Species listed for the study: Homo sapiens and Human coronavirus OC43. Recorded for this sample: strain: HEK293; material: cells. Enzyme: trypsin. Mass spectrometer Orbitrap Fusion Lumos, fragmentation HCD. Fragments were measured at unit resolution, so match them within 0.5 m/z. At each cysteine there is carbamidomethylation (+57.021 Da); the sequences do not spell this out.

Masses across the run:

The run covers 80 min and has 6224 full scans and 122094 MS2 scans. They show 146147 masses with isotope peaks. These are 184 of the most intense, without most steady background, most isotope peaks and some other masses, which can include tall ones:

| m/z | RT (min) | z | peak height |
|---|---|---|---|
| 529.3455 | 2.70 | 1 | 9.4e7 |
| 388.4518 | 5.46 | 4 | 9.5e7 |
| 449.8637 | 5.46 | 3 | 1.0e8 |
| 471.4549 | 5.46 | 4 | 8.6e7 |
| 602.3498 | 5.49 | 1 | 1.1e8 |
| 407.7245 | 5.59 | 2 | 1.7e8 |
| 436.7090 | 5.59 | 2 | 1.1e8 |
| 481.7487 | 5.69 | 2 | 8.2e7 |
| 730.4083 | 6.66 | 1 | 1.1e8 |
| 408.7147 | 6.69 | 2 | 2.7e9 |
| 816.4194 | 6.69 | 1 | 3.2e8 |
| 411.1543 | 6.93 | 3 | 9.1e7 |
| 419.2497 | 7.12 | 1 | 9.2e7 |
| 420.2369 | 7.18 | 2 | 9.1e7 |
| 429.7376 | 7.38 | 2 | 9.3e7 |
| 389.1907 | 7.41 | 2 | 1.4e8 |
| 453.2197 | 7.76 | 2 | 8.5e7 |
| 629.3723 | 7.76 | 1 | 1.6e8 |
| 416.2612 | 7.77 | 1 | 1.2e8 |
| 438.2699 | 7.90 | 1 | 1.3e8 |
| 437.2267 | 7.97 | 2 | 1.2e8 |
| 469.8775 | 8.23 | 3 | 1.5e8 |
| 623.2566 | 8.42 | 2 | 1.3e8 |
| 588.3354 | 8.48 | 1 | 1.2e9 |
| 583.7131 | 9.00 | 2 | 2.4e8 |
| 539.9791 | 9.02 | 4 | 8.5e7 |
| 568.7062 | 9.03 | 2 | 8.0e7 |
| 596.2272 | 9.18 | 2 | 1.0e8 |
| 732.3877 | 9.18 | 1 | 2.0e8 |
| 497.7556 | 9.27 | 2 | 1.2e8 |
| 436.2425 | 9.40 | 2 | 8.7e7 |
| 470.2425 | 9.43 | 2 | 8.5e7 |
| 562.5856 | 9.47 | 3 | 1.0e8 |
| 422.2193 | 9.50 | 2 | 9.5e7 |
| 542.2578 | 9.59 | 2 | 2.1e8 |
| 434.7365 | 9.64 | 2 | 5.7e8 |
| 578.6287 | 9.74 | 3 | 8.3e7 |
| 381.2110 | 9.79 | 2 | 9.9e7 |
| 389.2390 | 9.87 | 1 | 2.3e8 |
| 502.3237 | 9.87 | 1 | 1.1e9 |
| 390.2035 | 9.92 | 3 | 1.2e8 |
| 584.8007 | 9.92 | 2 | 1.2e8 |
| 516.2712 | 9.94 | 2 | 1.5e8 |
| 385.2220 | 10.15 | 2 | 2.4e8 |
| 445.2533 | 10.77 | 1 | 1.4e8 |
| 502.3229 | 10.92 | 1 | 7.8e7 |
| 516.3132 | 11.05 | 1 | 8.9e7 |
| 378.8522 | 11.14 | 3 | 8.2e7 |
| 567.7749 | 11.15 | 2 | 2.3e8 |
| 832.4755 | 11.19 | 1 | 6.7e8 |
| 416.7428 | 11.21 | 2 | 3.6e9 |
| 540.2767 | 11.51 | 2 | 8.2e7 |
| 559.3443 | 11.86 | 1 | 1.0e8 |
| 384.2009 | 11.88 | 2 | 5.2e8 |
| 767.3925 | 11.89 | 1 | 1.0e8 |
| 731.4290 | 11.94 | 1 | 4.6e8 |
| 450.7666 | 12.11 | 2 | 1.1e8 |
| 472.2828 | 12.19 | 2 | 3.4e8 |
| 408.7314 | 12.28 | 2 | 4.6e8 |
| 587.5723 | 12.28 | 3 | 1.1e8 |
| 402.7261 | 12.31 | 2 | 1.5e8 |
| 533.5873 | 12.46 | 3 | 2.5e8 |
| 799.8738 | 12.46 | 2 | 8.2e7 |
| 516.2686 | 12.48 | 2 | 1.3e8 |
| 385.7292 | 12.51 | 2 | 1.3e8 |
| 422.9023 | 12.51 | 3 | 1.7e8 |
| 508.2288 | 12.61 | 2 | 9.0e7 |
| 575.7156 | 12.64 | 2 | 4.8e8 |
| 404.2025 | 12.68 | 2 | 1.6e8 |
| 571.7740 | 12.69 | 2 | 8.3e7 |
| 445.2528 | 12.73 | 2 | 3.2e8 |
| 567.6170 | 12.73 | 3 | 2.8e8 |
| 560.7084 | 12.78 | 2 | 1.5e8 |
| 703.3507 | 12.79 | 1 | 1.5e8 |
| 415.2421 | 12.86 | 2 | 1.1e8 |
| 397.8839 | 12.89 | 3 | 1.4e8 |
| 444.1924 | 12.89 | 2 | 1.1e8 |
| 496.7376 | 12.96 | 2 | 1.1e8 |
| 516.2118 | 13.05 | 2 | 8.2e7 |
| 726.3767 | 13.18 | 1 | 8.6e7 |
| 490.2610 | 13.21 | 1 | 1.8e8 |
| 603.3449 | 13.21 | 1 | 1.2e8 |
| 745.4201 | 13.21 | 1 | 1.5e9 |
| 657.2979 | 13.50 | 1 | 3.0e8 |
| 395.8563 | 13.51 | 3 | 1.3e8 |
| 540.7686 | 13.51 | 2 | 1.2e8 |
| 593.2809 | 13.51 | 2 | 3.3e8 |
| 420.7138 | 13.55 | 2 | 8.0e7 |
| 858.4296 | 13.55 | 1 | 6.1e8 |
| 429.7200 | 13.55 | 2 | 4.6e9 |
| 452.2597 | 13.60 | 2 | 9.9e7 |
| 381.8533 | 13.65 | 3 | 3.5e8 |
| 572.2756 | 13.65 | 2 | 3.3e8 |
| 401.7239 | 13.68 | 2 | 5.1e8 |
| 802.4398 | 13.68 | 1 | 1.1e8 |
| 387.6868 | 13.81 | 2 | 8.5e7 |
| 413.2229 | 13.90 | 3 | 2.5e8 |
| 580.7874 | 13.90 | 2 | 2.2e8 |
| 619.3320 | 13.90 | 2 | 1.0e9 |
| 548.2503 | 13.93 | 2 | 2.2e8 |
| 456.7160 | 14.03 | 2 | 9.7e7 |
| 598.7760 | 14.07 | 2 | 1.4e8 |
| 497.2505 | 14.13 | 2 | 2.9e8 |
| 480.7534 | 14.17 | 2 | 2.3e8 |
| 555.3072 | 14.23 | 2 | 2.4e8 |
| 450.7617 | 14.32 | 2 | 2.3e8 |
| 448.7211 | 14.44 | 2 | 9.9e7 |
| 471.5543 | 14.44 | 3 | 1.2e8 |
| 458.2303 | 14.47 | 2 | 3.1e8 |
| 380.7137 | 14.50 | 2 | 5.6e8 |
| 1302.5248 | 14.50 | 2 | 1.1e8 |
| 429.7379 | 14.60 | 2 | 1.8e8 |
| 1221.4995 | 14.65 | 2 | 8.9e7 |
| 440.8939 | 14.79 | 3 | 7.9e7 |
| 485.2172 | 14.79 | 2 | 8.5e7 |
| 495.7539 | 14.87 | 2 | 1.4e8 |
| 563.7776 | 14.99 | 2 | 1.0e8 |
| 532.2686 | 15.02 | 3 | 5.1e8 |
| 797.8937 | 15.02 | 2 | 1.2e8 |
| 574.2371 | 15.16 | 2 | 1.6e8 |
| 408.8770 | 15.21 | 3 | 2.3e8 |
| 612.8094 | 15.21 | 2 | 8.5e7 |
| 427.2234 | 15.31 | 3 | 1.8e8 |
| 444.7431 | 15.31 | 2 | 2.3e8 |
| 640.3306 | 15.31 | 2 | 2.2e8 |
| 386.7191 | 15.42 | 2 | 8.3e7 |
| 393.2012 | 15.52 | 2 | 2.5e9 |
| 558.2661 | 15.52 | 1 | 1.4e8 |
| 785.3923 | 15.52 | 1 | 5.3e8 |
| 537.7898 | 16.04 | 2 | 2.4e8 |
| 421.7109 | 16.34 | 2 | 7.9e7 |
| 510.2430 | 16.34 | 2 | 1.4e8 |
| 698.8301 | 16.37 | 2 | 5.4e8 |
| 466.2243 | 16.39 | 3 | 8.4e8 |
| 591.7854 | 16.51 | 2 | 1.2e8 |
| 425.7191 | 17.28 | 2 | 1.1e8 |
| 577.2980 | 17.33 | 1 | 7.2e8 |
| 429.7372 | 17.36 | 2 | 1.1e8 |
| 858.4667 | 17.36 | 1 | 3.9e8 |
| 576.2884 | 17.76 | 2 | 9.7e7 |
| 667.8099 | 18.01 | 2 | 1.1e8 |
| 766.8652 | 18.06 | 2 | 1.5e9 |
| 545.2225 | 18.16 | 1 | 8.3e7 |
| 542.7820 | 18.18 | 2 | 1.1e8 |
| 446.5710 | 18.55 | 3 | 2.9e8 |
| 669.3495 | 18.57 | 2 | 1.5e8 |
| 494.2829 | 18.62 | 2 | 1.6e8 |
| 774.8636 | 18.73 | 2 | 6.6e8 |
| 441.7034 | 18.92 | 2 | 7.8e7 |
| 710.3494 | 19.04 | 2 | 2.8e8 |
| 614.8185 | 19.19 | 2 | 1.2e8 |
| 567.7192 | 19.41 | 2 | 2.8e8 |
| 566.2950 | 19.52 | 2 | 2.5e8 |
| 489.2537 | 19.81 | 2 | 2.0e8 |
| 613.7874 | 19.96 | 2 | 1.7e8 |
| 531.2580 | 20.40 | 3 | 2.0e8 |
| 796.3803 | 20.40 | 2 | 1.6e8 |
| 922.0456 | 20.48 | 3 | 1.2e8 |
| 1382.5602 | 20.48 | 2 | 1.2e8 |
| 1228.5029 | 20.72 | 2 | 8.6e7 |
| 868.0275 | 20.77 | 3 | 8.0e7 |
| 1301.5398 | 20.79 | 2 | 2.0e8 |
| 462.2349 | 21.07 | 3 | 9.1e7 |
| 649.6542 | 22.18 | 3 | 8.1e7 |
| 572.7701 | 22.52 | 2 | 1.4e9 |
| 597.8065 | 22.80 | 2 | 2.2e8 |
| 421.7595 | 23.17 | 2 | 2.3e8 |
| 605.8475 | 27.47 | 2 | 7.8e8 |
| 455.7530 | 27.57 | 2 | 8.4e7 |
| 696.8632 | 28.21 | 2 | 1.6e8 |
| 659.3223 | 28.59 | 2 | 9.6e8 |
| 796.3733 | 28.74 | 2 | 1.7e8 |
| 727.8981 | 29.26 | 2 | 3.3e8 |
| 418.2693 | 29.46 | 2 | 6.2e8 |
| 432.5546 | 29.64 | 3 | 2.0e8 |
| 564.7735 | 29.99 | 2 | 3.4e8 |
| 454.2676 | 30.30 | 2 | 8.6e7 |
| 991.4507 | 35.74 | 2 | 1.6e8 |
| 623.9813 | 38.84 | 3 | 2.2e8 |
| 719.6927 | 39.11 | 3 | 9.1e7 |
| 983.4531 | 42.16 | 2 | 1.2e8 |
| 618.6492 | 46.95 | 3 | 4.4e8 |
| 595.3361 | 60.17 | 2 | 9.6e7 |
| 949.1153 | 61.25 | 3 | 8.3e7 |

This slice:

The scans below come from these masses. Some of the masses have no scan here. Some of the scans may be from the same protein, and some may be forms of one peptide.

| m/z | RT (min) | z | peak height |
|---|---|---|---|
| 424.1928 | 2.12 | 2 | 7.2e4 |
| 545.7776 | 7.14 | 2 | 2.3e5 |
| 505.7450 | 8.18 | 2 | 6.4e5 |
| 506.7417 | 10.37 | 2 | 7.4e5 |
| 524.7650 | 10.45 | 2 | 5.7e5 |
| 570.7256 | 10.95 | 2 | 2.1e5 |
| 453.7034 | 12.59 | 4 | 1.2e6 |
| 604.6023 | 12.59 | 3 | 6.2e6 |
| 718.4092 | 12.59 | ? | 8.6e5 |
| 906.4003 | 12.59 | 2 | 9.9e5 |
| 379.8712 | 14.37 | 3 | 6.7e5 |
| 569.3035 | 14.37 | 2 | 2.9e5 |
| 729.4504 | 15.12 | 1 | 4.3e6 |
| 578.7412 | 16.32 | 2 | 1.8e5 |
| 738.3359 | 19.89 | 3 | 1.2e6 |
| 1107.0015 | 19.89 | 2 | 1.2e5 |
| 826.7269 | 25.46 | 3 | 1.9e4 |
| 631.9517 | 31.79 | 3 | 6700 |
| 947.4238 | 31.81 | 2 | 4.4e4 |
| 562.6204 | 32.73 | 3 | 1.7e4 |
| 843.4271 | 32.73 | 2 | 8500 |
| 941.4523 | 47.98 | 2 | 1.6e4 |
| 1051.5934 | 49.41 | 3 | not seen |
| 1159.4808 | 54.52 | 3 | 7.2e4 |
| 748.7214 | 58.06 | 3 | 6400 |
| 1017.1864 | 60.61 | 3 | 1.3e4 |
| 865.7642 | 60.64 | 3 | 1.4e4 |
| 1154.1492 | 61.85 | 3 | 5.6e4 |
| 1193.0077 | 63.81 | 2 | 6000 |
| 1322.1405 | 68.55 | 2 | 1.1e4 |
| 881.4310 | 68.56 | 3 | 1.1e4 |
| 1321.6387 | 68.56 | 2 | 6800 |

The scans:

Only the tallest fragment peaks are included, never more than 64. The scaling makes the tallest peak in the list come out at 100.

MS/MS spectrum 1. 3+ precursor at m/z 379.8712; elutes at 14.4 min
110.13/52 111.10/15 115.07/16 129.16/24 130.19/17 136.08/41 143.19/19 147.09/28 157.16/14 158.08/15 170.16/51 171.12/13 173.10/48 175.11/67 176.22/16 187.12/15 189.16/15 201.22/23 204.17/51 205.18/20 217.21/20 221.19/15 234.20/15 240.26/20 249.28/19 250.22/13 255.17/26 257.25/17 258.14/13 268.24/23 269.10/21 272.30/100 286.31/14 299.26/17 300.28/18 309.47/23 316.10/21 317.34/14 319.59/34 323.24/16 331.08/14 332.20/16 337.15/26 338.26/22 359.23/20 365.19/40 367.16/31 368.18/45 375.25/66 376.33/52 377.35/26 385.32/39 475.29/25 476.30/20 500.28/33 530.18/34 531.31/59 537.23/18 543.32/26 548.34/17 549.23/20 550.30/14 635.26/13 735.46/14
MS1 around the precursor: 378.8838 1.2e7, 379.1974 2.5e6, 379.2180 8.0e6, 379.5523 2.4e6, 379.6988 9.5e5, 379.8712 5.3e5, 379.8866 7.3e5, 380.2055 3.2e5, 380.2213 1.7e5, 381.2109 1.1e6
Top candidate: ERPPGTDIPR (99%)
From: Protein phosphatase 1 regulatory subunit 3E (PPP1R3E, Q9H7J1)
Peak identities: y1-H2O at 157.16, y1 at 175.11, y2-NH3 at 255.17, b2-H2O at 268.24, y2 at 272.30, b2 at 286.31, b6²⁺ at 319.59, b3-H2O at 365.19, y3 at 385.32, y4 at 500.28, b5 at 537.23

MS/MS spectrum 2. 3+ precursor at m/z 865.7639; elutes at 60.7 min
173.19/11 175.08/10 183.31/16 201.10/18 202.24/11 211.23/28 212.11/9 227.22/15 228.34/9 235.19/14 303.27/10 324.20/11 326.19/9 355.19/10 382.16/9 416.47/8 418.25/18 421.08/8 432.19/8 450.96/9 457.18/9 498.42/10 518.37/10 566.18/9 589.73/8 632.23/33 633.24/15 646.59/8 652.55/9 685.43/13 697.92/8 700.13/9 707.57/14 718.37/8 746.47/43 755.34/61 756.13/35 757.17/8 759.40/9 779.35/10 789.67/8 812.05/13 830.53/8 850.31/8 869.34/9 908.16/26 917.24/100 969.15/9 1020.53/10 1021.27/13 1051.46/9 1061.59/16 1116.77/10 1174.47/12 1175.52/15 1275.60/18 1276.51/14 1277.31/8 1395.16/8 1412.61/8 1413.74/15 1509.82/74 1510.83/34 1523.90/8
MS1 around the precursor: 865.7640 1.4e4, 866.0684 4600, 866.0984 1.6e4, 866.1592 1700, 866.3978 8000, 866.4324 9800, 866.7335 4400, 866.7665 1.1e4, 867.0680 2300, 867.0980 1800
Top candidate: EAYDNGLPLLPHTLCAAILDQDR (99%)
From: Serine/threonine-protein kinase MRCK gamma (CDC42BPG, Q6DT37)
Peak identities: a2 at 173.19, y1 at 175.08, b2 at 201.10, y3 at 418.25, b6-H2O at 632.23, b6-H2O 13C at 633.24, y5 at 646.59, y12-H2O²⁺ at 697.92, y13-H2O²⁺ or b7-NH3 at 746.47, y13²⁺ at 755.34, y6 at 759.40, y14²⁺ at 812.05, y7 at 830.53, y16-H2O²⁺ at 908.16, y16²⁺ at 917.24, y9 at 1061.59, y20²⁺ at 1116.77, y10 at 1174.47, y11 at 1275.60, y11 13C at 1276.51, y12 at 1412.61, y13 at 1509.82, y13 13C at 1510.83

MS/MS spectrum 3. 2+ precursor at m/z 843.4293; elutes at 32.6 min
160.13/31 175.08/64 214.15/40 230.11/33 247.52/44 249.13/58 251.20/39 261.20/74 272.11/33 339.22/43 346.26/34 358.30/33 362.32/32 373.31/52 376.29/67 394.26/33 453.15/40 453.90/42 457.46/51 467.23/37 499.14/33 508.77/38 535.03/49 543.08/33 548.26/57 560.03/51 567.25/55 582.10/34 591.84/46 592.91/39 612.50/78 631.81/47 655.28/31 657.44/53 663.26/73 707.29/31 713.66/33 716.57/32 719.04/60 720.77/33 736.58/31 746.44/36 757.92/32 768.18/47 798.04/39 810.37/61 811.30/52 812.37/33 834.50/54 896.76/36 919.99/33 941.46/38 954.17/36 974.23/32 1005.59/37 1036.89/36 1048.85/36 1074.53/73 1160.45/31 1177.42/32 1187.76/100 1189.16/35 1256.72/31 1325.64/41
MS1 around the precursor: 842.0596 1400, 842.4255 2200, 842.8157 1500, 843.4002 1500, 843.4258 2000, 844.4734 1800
Top candidate: TM(+15.99)LHLTDIQLQDNK (99%)
From: Phosphatidylinositol-3-phosphatase SAC1 (SACM1L, Q9NTJ5)
Peak identities: b2 at 249.13, y2 at 261.20, b3 at 362.32, y3 at 376.29, b4 at 499.14, b5 at 612.50, precursor-H2O²⁺ at 834.50, b8 at 941.46, y9 at 1074.53, y10 at 1187.76

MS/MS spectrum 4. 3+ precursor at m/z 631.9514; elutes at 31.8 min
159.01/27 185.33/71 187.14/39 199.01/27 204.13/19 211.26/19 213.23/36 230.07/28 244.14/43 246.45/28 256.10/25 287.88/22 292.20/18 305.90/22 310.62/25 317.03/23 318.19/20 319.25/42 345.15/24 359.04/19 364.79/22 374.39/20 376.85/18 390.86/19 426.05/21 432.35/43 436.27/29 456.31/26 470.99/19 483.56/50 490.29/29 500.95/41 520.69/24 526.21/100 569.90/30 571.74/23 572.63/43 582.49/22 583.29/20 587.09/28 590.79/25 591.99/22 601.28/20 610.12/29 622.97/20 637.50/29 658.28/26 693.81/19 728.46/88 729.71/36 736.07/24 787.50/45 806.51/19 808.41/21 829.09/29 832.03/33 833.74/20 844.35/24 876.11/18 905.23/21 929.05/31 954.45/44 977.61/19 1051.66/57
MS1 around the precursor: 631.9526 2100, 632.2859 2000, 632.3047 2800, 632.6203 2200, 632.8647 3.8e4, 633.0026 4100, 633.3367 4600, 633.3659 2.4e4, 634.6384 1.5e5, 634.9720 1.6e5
Top candidate: VLCQFCDQDPAQDAVK (99%)
From: E3 ubiquitin-protein ligase Midline-1 (MID1, O15344)
Peak identities: a2 at 185.33, b2 at 213.23, y2 at 246.45, y7²⁺ at 364.79, y4 at 432.35, b8²⁺ at 526.21, y7 at 728.46, b6 at 808.41, b8 at 1051.66

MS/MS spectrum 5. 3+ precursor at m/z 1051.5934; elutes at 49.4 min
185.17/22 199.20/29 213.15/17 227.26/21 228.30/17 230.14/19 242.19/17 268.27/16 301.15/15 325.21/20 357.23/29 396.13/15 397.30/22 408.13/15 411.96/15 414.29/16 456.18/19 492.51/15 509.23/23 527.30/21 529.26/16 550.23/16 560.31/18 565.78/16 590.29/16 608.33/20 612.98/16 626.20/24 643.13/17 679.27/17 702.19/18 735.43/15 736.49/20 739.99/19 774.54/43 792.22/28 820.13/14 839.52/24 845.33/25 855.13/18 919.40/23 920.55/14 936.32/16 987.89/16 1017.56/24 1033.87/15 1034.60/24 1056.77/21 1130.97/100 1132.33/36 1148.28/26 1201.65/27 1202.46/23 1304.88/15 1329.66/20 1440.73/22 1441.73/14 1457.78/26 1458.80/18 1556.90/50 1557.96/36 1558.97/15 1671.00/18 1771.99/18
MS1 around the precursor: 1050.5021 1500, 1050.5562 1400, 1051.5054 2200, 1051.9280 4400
Top candidate: IIQTAQTTPVQTVTIVQ(+0.98)QAPLGQHQLPIK (55%); IIQTAQTTPVQTVTIVQQAPLGQHQLPIK picked at isotope +1 (20%); IIQTAQTTPVQTVTIVQQ(+0.98)APLGQHQLPIK (15%)
From: Forkhead box protein K2 (FOXK2, Q01167)
Peak identities for the leading candidate: a2 at 199.20, b2 at 227.26, y2-H2O at 242.19, y3 at 357.23, b4 at 456.18, b5 at 527.30, y6 at 735.43, y17²⁺ at 936.32, y9 at 1033.87, y10 at 1130.97, y11 at 1201.65, y11 13C at 1202.46, y24-H2O²⁺ at 1304.88, y12 at 1329.66, y13-H2O at 1440.73, y13-H2O 13C at 1441.73, y15 at 1671.00, y16 at 1771.99

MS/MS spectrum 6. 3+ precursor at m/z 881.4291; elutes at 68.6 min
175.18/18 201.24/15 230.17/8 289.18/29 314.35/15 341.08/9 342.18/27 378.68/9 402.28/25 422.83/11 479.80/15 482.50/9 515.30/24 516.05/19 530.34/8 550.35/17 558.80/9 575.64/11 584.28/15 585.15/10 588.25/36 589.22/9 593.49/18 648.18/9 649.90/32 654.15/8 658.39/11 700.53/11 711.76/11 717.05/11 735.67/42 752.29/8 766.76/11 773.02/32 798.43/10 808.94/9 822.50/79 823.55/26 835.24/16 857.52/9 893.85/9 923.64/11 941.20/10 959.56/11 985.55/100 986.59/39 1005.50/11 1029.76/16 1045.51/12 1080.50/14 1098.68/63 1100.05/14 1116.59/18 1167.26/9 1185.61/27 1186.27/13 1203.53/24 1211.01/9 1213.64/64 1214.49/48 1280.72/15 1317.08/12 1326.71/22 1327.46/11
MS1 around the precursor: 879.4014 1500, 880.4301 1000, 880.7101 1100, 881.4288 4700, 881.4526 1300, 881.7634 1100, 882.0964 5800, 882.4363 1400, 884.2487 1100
Top candidate: ATGATQQDANASSLLDIYSFWLNR (99%)
From: a variant or close relative of Nucleolar and coiled-body phosphoprotein 1 (NOLC1, Q14978)
Peak identities: y1 at 175.18, b3 at 230.17, y2 at 289.18, y3 or b5 at 402.28, b6 at 530.34, b12²⁺ at 558.80, y4 at 588.25, y4 13C at 589.22, b13-H2O²⁺ at 593.49, b14-H2O²⁺ at 649.90, b7 at 658.39, b16²⁺ at 773.02, y6 at 822.50, y6 13C at 823.55, y7 at 985.55, y7 13C at 986.59, y8 at 1098.68, b12 at 1116.59, b13-H2O at 1185.61, b13 at 1203.53, y9 at 1213.64, y9 13C at 1214.49, y10 at 1326.71

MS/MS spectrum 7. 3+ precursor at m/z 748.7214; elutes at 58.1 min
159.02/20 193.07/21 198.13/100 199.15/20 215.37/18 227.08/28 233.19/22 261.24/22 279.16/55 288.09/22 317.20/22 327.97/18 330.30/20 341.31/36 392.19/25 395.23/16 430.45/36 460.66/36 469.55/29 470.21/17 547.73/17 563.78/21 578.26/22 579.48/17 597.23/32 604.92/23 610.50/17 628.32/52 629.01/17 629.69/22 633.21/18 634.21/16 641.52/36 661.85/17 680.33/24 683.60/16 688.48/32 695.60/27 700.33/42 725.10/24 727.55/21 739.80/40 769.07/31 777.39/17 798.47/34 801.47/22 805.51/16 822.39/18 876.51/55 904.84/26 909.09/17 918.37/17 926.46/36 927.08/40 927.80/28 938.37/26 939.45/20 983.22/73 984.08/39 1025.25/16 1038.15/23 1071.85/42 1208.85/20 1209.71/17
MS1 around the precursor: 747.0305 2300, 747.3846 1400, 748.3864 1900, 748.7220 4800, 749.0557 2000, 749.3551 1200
Top candidate: M(+15.99)MITSQDVLHSWAVPTLGLK picked at isotope +1 (65%); MM(+15.99)ITSQ(+0.98)DVLHSWAVPTLGLK (10%); M(+15.99)MITSQ(+0.98)DVLHSWAVPTLGLK (10%)
From: Cytochrome c oxidase subunit 2 (MT-CO2, P00403)
Peak identities for the leading candidate: Imm-W at 159.02, b2 at 279.16, y3 at 317.20, b3 at 392.19, y4 at 430.45, y11²⁺ at 604.92, y6-H2O at 610.50, y6 at 628.32, y12²⁺ at 661.85, a6 at 680.33, y7 at 727.55, y8 at 798.47, y17²⁺ at 926.46, y18²⁺ at 983.22, y10 at 1071.85, y11 at 1208.85, y11 13C at 1209.71

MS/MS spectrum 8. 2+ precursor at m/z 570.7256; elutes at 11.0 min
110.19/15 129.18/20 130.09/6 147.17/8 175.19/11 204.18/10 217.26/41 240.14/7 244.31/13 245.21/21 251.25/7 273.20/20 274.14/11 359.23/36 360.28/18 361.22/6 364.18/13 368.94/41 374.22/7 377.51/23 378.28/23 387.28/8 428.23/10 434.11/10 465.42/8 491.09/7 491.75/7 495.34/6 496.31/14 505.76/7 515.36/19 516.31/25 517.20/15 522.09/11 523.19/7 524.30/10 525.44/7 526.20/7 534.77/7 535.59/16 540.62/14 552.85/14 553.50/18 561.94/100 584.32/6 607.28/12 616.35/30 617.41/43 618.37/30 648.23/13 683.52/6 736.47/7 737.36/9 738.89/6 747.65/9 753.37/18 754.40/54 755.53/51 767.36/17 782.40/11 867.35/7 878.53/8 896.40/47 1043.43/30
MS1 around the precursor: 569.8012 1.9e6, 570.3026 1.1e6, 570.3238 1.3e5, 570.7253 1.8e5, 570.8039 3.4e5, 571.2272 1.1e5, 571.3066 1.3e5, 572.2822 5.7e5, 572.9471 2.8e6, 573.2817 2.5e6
Top candidate: PFECQDCGK (70%); PFECNECGK (10%); PFECDQCGK (10%)
Another sequence also explains some of the peaks.
Peak identities for the leading candidate: y1-H2O at 129.18, y1 at 147.17, y2 at 204.18, a2 at 217.26, y4²⁺ at 240.14, b2 at 245.21, y3 at 364.18, b3 at 374.22, b4-H2O at 516.31, precursor-H2O²⁺ at 561.94, y5 at 607.28, y6 at 767.36, y7 at 896.40, y8 at 1043.43

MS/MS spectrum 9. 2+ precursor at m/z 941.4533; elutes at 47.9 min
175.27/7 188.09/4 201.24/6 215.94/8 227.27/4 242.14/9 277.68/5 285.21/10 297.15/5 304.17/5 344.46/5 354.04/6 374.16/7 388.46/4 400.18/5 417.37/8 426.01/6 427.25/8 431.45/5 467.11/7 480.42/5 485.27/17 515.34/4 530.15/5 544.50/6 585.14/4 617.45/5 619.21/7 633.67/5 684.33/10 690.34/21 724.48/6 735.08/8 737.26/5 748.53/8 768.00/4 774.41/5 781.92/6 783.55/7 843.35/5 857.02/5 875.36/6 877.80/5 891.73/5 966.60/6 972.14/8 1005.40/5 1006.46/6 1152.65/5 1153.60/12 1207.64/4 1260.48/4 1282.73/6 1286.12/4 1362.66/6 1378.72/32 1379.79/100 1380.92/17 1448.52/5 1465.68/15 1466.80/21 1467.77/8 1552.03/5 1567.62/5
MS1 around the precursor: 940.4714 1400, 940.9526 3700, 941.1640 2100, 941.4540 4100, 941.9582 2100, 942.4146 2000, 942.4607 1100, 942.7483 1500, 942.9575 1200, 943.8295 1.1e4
Top candidate: LSNTSPEFQ(+0.98)EMSLLER (85%); LSNTSPEFQEMSLLER picked at isotope +1 (15%)
The extra dalton could be deamidation or an isotope peak.
From: Phosphatidylinositol-3-phosphatase SAC1 (SACM1L, Q9NTJ5)
Peak identities for the leading candidate: y1 at 175.27, b2 at 201.24, y2 at 304.17, a4 at 388.46, y3 at 417.37, b5-H2O at 485.27, y5 at 617.45, y11²⁺ at 690.34, y6 at 748.53, y9 at 1153.60, y10 at 1282.73, y11-NH3 at 1362.66, y11 at 1379.79, y11 13C at 1380.92, b13 at 1465.68, y12 at 1466.80, y12 13C at 1467.77

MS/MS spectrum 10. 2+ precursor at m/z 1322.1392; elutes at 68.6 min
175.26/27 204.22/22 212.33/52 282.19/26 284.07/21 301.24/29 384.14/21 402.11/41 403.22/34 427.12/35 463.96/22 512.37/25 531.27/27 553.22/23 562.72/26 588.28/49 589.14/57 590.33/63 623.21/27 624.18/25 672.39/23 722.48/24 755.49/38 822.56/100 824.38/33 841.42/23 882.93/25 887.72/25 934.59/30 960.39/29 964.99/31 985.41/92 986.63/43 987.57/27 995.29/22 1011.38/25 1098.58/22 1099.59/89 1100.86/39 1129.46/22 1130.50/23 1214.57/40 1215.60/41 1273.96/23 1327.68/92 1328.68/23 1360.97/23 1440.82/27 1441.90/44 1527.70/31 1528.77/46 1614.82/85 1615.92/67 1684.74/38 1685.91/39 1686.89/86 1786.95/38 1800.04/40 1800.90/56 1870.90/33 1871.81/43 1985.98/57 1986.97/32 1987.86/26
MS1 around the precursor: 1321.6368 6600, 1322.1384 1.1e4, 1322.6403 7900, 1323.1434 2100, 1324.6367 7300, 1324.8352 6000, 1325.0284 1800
Top candidate: ATGATQQDANASSLLDIYSFWLN(+0.98)R (95%)
From: a variant or close relative of Nucleolar and coiled-body phosphoprotein 1 (NOLC1, Q14978)
Peak identities: y1 at 175.26, b4 at 301.24, b5-H2O at 384.14, b5 at 402.11, b6-H2O at 512.37, y4 at 589.14, b11-H2O at 1011.38, b12-H2O at 1098.58, y8 at 1099.59, y9 at 1214.57, y10 at 1327.68, y10 13C at 1328.68, y11 at 1440.82, y12 at 1527.70, y13 at 1614.82, y13 13C at 1615.92, y14 at 1685.91, y15 at 1800.04, y16 at 1870.90, y16 13C at 1871.81, y17 at 1985.98, y17 13C at 1986.97

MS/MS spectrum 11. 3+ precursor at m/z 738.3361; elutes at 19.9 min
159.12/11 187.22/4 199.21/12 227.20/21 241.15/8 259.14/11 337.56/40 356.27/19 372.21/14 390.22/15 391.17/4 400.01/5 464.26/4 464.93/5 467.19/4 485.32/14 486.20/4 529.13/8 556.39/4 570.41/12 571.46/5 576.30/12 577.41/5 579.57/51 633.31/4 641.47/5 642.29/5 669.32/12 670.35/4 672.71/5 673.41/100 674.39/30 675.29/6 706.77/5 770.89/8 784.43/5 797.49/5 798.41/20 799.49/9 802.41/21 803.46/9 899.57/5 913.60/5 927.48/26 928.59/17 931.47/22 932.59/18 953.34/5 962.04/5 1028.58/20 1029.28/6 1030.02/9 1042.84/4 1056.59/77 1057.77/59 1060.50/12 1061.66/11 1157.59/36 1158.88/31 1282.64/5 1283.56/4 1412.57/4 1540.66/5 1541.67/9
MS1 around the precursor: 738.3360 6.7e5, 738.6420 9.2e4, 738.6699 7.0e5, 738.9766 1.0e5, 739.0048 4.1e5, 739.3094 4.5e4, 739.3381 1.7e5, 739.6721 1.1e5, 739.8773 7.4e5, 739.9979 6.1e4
Top candidate: SQRPSLEEEPEEEPGEGGTR (99%)
From: Protein phosphatase 1 regulatory subunit 3E (PPP1R3E, Q9H7J1)
Peak identities: y2-NH3 at 259.14, y7²⁺ at 337.56, b3 at 372.21, y4 at 390.22, y4 13C at 391.17, b8²⁺ at 464.26, b9²⁺ at 529.13, b5 at 556.39, y11-H2O²⁺ at 570.41, y6 at 576.30, y11²⁺ at 579.57, a6 at 641.47, b6 at 669.32, b6 13C at 670.35, y7 at 673.41, y7 13C at 674.39, b13²⁺ at 770.89, y8-H2O at 784.43, b7 at 798.41, b7 13C at 799.49, y8 at 802.41, y8 13C at 803.46, a8 at 899.57, b8 at 927.48, b8 13C at 928.59, y9 at 931.47, a9 at 1028.58, b9 at 1056.59, b9 13C at 1057.77, y10 at 1060.50, y11 at 1157.59, b11 at 1282.64, b11 13C at 1283.56, b13 at 1540.66

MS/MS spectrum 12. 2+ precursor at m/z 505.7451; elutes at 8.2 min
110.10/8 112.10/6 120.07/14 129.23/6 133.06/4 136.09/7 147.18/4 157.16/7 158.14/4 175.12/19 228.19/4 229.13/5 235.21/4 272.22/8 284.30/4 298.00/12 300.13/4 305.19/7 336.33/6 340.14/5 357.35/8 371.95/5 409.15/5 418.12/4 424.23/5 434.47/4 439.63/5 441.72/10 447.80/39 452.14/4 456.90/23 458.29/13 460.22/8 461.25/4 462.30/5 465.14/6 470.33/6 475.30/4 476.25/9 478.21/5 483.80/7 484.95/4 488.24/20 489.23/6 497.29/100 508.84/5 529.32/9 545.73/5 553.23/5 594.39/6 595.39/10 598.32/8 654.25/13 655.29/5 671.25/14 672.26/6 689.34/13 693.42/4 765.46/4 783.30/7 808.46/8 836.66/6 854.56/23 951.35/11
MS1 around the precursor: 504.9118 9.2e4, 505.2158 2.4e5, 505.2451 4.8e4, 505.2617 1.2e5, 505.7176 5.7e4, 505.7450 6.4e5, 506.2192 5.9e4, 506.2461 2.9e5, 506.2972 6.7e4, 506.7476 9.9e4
Top candidate: RAETACFR (99%)
From: Serine/threonine-protein kinase MRCK gamma (CDC42BPG, Q6DT37) (or a close relative)
Peak identities: Imm-F at 120.07, a1 at 129.23, y1-H2O at 157.16, y1 at 175.12, b2 at 228.19, y2-NH3 at 305.19, b3-NH3 at 340.14, b3 at 357.35, b4 at 458.29, y3-NH3 at 465.14, b5 at 529.32, y4 at 553.23, y5 at 654.25, y5 13C at 655.29, b6-H2O at 671.25, b6 at 689.34, y6-H2O at 765.46, y6 at 783.30, a7 at 808.46, y7 at 854.56

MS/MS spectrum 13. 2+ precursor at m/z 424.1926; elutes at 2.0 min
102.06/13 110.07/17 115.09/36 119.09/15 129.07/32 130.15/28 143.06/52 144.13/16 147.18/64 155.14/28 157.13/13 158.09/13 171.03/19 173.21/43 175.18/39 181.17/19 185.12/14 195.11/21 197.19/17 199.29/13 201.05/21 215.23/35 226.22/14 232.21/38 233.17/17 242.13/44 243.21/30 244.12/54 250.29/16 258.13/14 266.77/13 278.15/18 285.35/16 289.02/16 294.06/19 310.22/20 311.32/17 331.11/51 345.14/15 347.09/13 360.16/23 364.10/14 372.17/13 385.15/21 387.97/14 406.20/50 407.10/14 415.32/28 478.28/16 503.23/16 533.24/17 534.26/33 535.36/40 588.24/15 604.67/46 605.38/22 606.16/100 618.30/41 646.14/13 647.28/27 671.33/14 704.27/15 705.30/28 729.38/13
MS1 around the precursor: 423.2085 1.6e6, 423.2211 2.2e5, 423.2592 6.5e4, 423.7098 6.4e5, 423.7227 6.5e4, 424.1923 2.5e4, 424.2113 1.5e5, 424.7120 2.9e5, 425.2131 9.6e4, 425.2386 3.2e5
Top candidate: EASGGDSPK (98%)
From: Forkhead box protein K2 (FOXK2, Q01167)
Peak identities: a1 at 102.06, y1-H2O at 129.07, y1 at 147.18, a2 at 173.21, b2 at 201.05, y2-H2O at 226.22, y2 at 244.12, y3 at 331.11, b4 at 345.14, precursor-H2O²⁺ at 415.32, y5 at 503.23, y7 at 647.28

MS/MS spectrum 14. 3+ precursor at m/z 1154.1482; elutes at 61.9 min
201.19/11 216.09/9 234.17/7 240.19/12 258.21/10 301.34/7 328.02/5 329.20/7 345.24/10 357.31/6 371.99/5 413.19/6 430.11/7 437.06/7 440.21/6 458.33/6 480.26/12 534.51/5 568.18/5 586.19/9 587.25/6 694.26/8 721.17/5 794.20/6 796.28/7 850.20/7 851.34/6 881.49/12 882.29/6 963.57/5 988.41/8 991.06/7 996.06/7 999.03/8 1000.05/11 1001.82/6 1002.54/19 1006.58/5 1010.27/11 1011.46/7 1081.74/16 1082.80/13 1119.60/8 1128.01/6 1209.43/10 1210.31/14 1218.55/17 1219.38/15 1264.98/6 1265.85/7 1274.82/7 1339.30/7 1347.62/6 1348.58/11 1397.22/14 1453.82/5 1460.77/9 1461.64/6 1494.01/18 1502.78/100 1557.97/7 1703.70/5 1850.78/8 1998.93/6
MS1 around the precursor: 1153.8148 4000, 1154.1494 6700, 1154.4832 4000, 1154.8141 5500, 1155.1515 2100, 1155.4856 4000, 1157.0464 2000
Top candidate: LSGAEPDDEEYQ(+0.98)EFEEMLEHAESAQDFASR (60%); LSGAEPDDEEYQEFEEMLEHAESAQDFASR picked at isotope +1 (30%)
The extra dalton could be deamidation or an isotope peak.
From: Vacuole membrane protein 1 (VMP1, Q96GC9)
Peak identities for the leading candidate: b2 at 201.19, b3-H2O at 240.19, b3 at 258.21, a4 at 301.34, b4 at 329.20, b5-H2O at 440.21, b5 at 458.33, y4 at 480.26, y8 at 881.49, y8 13C at 882.29, y17²⁺ at 999.03, y25³⁺ at 1001.82, y10 or y28-H2O³⁺ at 1081.74, y19²⁺ at 1128.01, y20²⁺ at 1209.43, y11 at 1218.55, y11 13C at 1219.38, y12 at 1347.62, y24²⁺ at 1453.82, y13 at 1460.77, y13 13C at 1461.64

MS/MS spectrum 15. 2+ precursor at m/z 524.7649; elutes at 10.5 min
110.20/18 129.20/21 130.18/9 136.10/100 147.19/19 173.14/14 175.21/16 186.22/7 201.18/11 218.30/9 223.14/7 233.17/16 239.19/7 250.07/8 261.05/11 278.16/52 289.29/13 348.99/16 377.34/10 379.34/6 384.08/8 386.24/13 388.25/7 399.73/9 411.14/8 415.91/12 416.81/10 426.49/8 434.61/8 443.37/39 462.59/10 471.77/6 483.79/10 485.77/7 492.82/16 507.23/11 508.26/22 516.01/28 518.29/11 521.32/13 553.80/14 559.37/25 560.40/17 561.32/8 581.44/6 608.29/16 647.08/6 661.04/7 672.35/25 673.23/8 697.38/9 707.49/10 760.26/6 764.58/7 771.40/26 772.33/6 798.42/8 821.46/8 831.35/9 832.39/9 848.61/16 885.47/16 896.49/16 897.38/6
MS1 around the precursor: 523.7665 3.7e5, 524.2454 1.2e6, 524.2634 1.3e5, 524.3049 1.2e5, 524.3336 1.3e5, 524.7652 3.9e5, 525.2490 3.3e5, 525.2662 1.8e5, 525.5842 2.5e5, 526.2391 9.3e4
Top candidate: YNVM(+15.99)HVAAK (99%)
From: Ankyrin repeat and LEM domain-containing protein 2 (ANKLE2, Q86XL3)
Peak identities: Imm-H at 110.20, y1-H2O at 129.20, y1 at 147.19, y2-NH3 at 201.18, y2 at 218.30, a2 at 250.07, b2-NH3 at 261.05, b2 at 278.16, y3 at 289.29, b3 at 377.34, y7²⁺ at 386.24, y4 at 388.25, y8²⁺ at 443.37, b4-NH3 at 507.23, precursor-H2O²⁺ at 516.01, y6 at 672.35, y6 13C at 673.23, b6 at 760.26, y7 at 771.40, y7 13C at 772.33, b7 at 831.35, y8 at 885.47

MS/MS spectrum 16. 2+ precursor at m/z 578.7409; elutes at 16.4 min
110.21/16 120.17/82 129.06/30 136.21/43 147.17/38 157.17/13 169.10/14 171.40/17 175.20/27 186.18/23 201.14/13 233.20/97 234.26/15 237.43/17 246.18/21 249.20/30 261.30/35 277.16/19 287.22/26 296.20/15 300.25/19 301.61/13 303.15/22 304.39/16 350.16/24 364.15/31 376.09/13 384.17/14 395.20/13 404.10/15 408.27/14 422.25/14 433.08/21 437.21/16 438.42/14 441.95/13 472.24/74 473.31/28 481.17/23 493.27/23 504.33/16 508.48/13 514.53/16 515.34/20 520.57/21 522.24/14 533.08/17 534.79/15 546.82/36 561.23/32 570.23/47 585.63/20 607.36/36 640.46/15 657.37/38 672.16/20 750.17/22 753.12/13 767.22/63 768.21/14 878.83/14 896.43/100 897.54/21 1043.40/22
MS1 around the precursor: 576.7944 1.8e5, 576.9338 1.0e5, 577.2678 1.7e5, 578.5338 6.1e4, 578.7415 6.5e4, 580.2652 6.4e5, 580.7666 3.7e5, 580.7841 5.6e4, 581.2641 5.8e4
Top candidate: LFECNECGK (99%)
From: Zinc finger protein OZF (ZNF146, Q15072)
Peak identities: Imm-F at 120.17, y1-H2O at 129.06, y1 at 147.17, y2-H2O at 186.18, a2 at 233.20, b2 at 261.30, y3 at 364.15, y6²⁺ at 384.17, y4 at 493.27, y8²⁺ or a4 at 522.24, y5 at 607.36, y6 at 767.22, y6 13C at 768.21, y7 at 896.43, y7 13C at 897.54, y8 at 1043.40

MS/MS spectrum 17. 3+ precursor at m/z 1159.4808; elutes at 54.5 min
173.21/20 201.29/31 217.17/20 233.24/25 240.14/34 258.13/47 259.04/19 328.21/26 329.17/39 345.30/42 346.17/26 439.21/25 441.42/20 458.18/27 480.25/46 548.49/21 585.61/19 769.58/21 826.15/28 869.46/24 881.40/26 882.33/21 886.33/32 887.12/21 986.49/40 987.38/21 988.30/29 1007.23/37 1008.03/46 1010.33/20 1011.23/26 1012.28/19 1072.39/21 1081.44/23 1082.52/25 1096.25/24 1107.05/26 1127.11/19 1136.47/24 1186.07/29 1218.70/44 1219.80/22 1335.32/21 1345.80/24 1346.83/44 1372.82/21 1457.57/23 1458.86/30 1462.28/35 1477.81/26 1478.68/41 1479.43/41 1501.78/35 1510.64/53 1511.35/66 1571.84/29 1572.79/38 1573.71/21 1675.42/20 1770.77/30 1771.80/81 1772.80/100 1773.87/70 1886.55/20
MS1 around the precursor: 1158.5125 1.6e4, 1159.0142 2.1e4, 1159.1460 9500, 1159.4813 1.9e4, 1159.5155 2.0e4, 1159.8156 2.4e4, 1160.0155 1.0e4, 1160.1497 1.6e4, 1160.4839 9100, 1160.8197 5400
Top candidate: LSGAEPDDEEYQEFEEM(+15.99)LEHAESAQDFASR picked at isotope +1 (60%); LSGAEPDDEEYQEFEEM(+15.99)LEHAESAQ(+0.98)DFASR (15%); LSGAEPDDEEYQ(+0.98)EFEEM(+15.99)LEHAESAQDFASR (10%)
From: Vacuole membrane protein 1 (VMP1, Q96GC9)
Peak identities for the leading candidate: a2 at 173.21, b3-H2O at 240.14, b3 at 258.13, b4 at 329.17, y8²⁺ at 441.42, b5 at 458.18, y4 at 480.25, y8 at 881.40, a9 at 886.33, y17²⁺ at 1007.23, y9 at 1010.33, y10 at 1081.44, y11 at 1218.70, y11 13C at 1219.80

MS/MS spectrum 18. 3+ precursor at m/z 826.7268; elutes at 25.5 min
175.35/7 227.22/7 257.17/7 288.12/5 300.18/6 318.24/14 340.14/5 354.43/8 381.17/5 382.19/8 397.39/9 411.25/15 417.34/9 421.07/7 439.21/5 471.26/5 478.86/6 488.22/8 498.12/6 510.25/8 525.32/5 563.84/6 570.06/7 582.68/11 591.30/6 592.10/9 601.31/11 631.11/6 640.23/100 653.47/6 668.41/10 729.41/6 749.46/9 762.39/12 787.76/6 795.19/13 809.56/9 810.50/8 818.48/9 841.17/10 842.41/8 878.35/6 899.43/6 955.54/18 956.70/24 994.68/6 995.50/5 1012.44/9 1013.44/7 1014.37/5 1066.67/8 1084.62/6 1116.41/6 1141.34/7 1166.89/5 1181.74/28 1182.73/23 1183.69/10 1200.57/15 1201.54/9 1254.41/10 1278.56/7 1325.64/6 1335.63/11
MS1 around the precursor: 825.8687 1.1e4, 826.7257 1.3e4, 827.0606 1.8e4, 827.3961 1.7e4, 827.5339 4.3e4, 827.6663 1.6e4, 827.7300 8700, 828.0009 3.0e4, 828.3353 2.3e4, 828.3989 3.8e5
Top candidate: TIHTASETNGMGPPEGGPQEAQLR (90%)
From: Serine/threonine-protein kinase MRCK gamma (CDC42BPG, Q6DT37)
Peak identities: b4²⁺ at 227.22, y2 at 288.12, y11²⁺ at 591.30, y12²⁺ at 640.23, y13²⁺ at 668.41, y15²⁺ or b15²⁺ at 762.39, b8 or y7 at 841.17, y9 or b9 at 955.54, b10 at 1012.44, y10-H2O at 1066.67, y10 at 1084.62, y11 at 1181.74, y11 13C at 1182.73, b12 at 1200.57, b12 13C at 1201.54, y12 at 1278.56, y13 at 1335.63

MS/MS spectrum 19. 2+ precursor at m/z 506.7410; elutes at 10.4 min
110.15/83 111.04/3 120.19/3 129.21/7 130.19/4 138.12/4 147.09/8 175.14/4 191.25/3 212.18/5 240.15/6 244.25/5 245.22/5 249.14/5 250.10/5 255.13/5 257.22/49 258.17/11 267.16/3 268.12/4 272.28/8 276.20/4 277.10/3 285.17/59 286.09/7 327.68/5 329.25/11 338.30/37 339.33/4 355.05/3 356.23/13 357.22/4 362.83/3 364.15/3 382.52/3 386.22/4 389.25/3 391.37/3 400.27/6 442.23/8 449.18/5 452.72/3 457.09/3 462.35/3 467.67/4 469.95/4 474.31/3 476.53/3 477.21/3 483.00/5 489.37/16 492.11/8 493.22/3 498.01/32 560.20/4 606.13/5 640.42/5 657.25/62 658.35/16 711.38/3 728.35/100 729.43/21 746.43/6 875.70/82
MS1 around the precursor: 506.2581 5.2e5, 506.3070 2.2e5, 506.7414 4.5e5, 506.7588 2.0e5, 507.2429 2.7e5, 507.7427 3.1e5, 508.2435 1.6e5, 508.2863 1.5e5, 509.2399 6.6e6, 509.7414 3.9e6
Top candidate: HFAPCQPR (99%)
From: Protein phosphatase 1 regulatory subunit 3E (PPP1R3E, Q9H7J1)
Peak identities: Imm-F at 120.19, y1 at 175.14, y2-NH3 at 255.13, a2 at 257.22, b2-H2O at 267.16, y2 at 272.28, b2 at 285.17, y5²⁺ at 329.25, b3-H2O at 338.30, b3 at 356.23, b3 13C at 357.22, y3 at 400.27, precursor-H2O²⁺ at 498.01, y4 at 560.20, y5-NH3 at 640.42, y5 at 657.25, y5 13C at 658.35, y6-NH3 at 711.38, y6 at 728.35, y6 13C at 729.43, y7 at 875.70

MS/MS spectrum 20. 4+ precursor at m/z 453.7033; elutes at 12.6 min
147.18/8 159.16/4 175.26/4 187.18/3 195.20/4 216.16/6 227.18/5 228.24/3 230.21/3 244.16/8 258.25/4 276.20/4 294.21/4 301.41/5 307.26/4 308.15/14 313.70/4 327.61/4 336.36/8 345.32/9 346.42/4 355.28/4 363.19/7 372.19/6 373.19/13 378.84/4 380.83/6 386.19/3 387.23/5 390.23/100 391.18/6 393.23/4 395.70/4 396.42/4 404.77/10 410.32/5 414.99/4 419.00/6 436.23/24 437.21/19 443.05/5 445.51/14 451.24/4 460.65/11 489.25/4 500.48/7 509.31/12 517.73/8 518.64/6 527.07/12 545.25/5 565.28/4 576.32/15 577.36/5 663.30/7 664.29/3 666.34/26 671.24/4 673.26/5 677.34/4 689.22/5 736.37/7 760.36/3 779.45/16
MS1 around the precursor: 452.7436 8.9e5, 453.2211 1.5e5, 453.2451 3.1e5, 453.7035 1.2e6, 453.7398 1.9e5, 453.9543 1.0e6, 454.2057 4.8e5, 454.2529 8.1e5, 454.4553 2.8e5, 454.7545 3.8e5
Top candidate: EHHNGNFTDPSSVNEK (99%)
From: Vacuole membrane protein 1 (VMP1, Q96GC9)
Peak identities: y1 at 147.18, y2 at 276.20, b6²⁺ at 345.32, y3-H2O at 372.19, y3-NH3 at 373.19, b3-H2O at 386.19, y3 at 390.23, y3 13C at 391.18, y4 at 489.25, b9-H2O²⁺ at 517.73, b9²⁺ at 527.07, y5 at 576.32, y5 13C at 577.36, y6 at 663.30, y6 13C at 664.29, b6-H2O at 671.24, b6 at 689.22, y7 at 760.36

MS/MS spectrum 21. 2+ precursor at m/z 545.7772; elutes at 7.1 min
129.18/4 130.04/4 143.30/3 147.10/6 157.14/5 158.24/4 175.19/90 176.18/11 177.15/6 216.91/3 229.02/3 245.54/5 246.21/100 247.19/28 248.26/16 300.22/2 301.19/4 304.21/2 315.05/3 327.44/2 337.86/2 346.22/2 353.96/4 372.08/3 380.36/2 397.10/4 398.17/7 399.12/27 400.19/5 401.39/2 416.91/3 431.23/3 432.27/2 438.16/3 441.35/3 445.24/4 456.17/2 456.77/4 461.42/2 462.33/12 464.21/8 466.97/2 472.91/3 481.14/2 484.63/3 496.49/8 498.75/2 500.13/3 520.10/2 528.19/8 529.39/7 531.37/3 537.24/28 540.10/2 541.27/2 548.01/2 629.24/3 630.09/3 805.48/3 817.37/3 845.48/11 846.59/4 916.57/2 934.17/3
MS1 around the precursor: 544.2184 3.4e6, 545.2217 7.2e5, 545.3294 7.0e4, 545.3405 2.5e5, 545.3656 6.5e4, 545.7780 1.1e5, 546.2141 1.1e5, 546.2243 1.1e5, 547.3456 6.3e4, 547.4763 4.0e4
Top candidate: RELTESEAR (99%)
From: Isoform A2 of Microphthalmia-associated transcription factor (MITF, O75030-2)
Peak identities: a1 at 129.18, y1-H2O at 157.14, y1 at 175.19, y2 at 246.21, b3 at 399.12, b3 13C at 400.19, y4-NH3 at 445.24, y4 at 462.33, y7 at 805.48, b7 at 845.48, b7 13C at 846.59

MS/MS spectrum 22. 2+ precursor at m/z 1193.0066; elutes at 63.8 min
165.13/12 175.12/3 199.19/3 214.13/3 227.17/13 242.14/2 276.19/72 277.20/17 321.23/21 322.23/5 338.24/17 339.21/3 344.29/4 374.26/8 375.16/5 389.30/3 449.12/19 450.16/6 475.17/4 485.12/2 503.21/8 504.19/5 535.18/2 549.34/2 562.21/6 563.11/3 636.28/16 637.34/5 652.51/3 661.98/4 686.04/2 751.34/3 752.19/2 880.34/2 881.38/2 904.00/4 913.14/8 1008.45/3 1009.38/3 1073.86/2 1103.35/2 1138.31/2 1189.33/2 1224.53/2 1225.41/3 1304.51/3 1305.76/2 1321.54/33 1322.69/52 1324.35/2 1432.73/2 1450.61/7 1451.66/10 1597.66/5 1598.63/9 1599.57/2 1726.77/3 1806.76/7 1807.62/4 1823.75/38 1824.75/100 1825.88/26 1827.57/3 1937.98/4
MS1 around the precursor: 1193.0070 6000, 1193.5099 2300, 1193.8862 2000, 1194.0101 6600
Top candidate: (+42.01)-MFQIPEFEPSEQEDSSSAER (99%)
From: Bcl2-associated agonist of cell death (BAD, Q92934)
Peak identities: y1 at 175.12, b2 at 321.23, y3 at 375.16, b3 at 449.12, b3 13C at 450.16, y5 at 549.34, b4 at 562.21, y6 at 636.28, y6 13C at 637.34, y7 at 751.34, y8 at 880.34, y9 at 1008.45, y11 at 1224.53, y12-NH3 at 1304.51, y12 at 1321.54, y13 at 1450.61, y14 at 1597.66, y15 at 1726.77, y16-NH3 at 1806.76, y16-NH3 13C at 1807.62, y16 at 1823.75

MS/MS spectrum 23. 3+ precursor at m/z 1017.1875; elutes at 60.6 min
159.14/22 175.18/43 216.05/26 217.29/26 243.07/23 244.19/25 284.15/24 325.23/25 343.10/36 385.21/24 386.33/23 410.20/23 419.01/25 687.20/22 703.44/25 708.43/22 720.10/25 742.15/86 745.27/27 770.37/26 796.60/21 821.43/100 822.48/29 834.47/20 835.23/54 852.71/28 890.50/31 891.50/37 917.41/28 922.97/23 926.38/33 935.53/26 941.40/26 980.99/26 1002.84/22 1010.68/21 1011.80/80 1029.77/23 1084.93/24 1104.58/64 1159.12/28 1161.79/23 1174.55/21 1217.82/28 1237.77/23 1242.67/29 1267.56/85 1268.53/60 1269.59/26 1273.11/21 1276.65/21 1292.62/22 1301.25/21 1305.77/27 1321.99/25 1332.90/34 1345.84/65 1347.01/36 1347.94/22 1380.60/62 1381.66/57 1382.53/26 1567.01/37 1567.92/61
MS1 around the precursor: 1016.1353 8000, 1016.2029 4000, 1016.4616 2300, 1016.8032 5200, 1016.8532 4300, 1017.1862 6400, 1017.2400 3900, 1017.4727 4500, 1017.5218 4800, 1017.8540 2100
Top candidate: RVEPPELPADLQHWISYNEASSQLLR picked at isotope +1 (60%); RVEPPELPADLQ(+0.98)HWISYNEASSQLLR (10%); RVEPPELPADLQHWISYN(+0.98)EASSQLLR (10%)
From: Protein THEM6 (THEM6, Q8WUY1)
Peak identities for the leading candidate: Imm-W at 159.14, y1 at 175.18, b3 at 385.21, y6 at 703.44, b6 at 708.43, b13²⁺ at 742.15, b7 at 821.43, b7 13C at 822.48, b14²⁺ at 835.23, y14²⁺ at 852.71, b15²⁺ at 891.50, b10 at 1104.58, b11 at 1217.82, y11 at 1267.56, y11 13C at 1268.53, y23²⁺ at 1332.90, b12 at 1345.84, b12 13C at 1347.01, y12 at 1380.60, y12 13C at 1381.66, y13 at 1567.01

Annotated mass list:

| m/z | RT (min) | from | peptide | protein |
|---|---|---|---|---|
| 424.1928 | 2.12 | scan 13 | EASGGDSPK | FOXK2 |
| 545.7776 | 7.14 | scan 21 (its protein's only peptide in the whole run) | RELTESEAR | MITF (rests on one peptide) |
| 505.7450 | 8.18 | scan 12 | RAETACFR | CDC42BPG (or a close relative) |
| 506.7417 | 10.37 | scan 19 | HFAPCQPR | PPP1R3E |
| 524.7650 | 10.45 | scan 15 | YNVM(+15.99)HVAAK | ANKLE2 |
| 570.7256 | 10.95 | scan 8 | PFECQDCGK (uncertain) | - |
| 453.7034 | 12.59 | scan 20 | EHHNGNFTDPSSVNEK | VMP1 |
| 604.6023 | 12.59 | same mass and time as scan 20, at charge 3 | EHHNGNFTDPSSVNEK | VMP1 |
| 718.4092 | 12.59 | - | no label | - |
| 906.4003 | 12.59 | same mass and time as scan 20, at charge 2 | EHHNGNFTDPSSVNEK | VMP1 |
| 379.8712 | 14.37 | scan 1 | ERPPGTDIPR | PPP1R3E |
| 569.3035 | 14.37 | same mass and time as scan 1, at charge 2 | ERPPGTDIPR | PPP1R3E |
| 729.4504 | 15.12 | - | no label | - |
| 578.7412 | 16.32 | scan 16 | LFECNECGK | ZNF146 |
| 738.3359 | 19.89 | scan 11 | SQRPSLEEEPEEEPGEGGTR | PPP1R3E |
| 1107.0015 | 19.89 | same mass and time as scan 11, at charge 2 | SQRPSLEEEPEEEPGEGGTR | PPP1R3E |
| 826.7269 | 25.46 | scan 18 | TIHTASETNGMGPPEGGPQEAQLR | CDC42BPG |
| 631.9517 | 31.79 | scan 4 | VLCQFCDQDPAQDAVK | MID1 |
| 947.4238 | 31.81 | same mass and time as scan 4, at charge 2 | VLCQFCDQDPAQDAVK | MID1 |
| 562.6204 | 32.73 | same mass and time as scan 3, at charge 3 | TM(+15.99)LHLTDIQLQDNK | SACM1L |
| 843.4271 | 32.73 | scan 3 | TM(+15.99)LHLTDIQLQDNK | SACM1L |
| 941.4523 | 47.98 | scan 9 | LSNTSPEFQ(+0.98)EMSLLER | SACM1L |
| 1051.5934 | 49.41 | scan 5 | IIQTAQTTPVQTVTIVQ(+0.98)QAPLGQHQLPIK (modification uncertain) | FOXK2 |
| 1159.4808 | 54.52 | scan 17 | LSGAEPDDEEYQEFEEM(+15.99)LEHAESAQDFASR picked at isotope +1 (modification uncertain) | VMP1 |
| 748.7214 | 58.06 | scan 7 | M(+15.99)MITSQDVLHSWAVPTLGLK picked at isotope +1 (modification uncertain) | MT-CO2 |
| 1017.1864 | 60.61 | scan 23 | RVEPPELPADLQHWISYNEASSQLLR picked at isotope +1 (modification uncertain) | THEM6 |
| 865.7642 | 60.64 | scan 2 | EAYDNGLPLLPHTLCAAILDQDR | CDC42BPG |
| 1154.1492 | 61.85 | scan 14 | LSGAEPDDEEYQ(+0.98)EFEEMLEHAESAQDFASR (uncertain) | VMP1 |
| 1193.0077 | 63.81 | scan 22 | (+42.01)-MFQIPEFEPSEQEDSSSAER | BAD |
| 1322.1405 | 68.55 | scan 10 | ATGATQQDANASSLLDIYSFWLN(+0.98)R | a variant or close relative of NOLC1 |
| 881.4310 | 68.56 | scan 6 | ATGATQQDANASSLLDIYSFWLNR | a variant or close relative of NOLC1 |
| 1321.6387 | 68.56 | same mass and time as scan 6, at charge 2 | ATGATQQDANASSLLDIYSFWLNR | a variant or close relative of NOLC1 |

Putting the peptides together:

- Scans 1, 11 and 19: 3 peptides of Protein phosphatase 1 regulatory subunit 3E (PPP1R3E, Q9H7J1). These scans cover residues 4-13, 29-48 and 127-134 of its 279 residues.
- Scans 2, 12 and 18: 3 peptides of Serine/threonine-protein kinase MRCK gamma (CDC42BPG, Q6DT37). These scans cover residues 110-117, 587-610 and 1083-1105 of its 1551 residues. 1 of the peptides could also come from a close relative.
- Scans 3 and 9: 2 peptides of Phosphatidylinositol-3-phosphatase SAC1 (SACM1L, Q9NTJ5). These scans cover residues 103-116 and 146-161 of its 587 residues.
- Scans 5 and 13: 2 peptides of Forkhead box protein K2 (FOXK2, Q01167). These scans cover residues 246-254 and 545-573 of its 660 residues.
- Scans 14, 17 and 20: 2 peptides of Vacuole membrane protein 1 (VMP1, Q96GC9). These scans cover residues 18-33 and 214-243 of its 406 residues.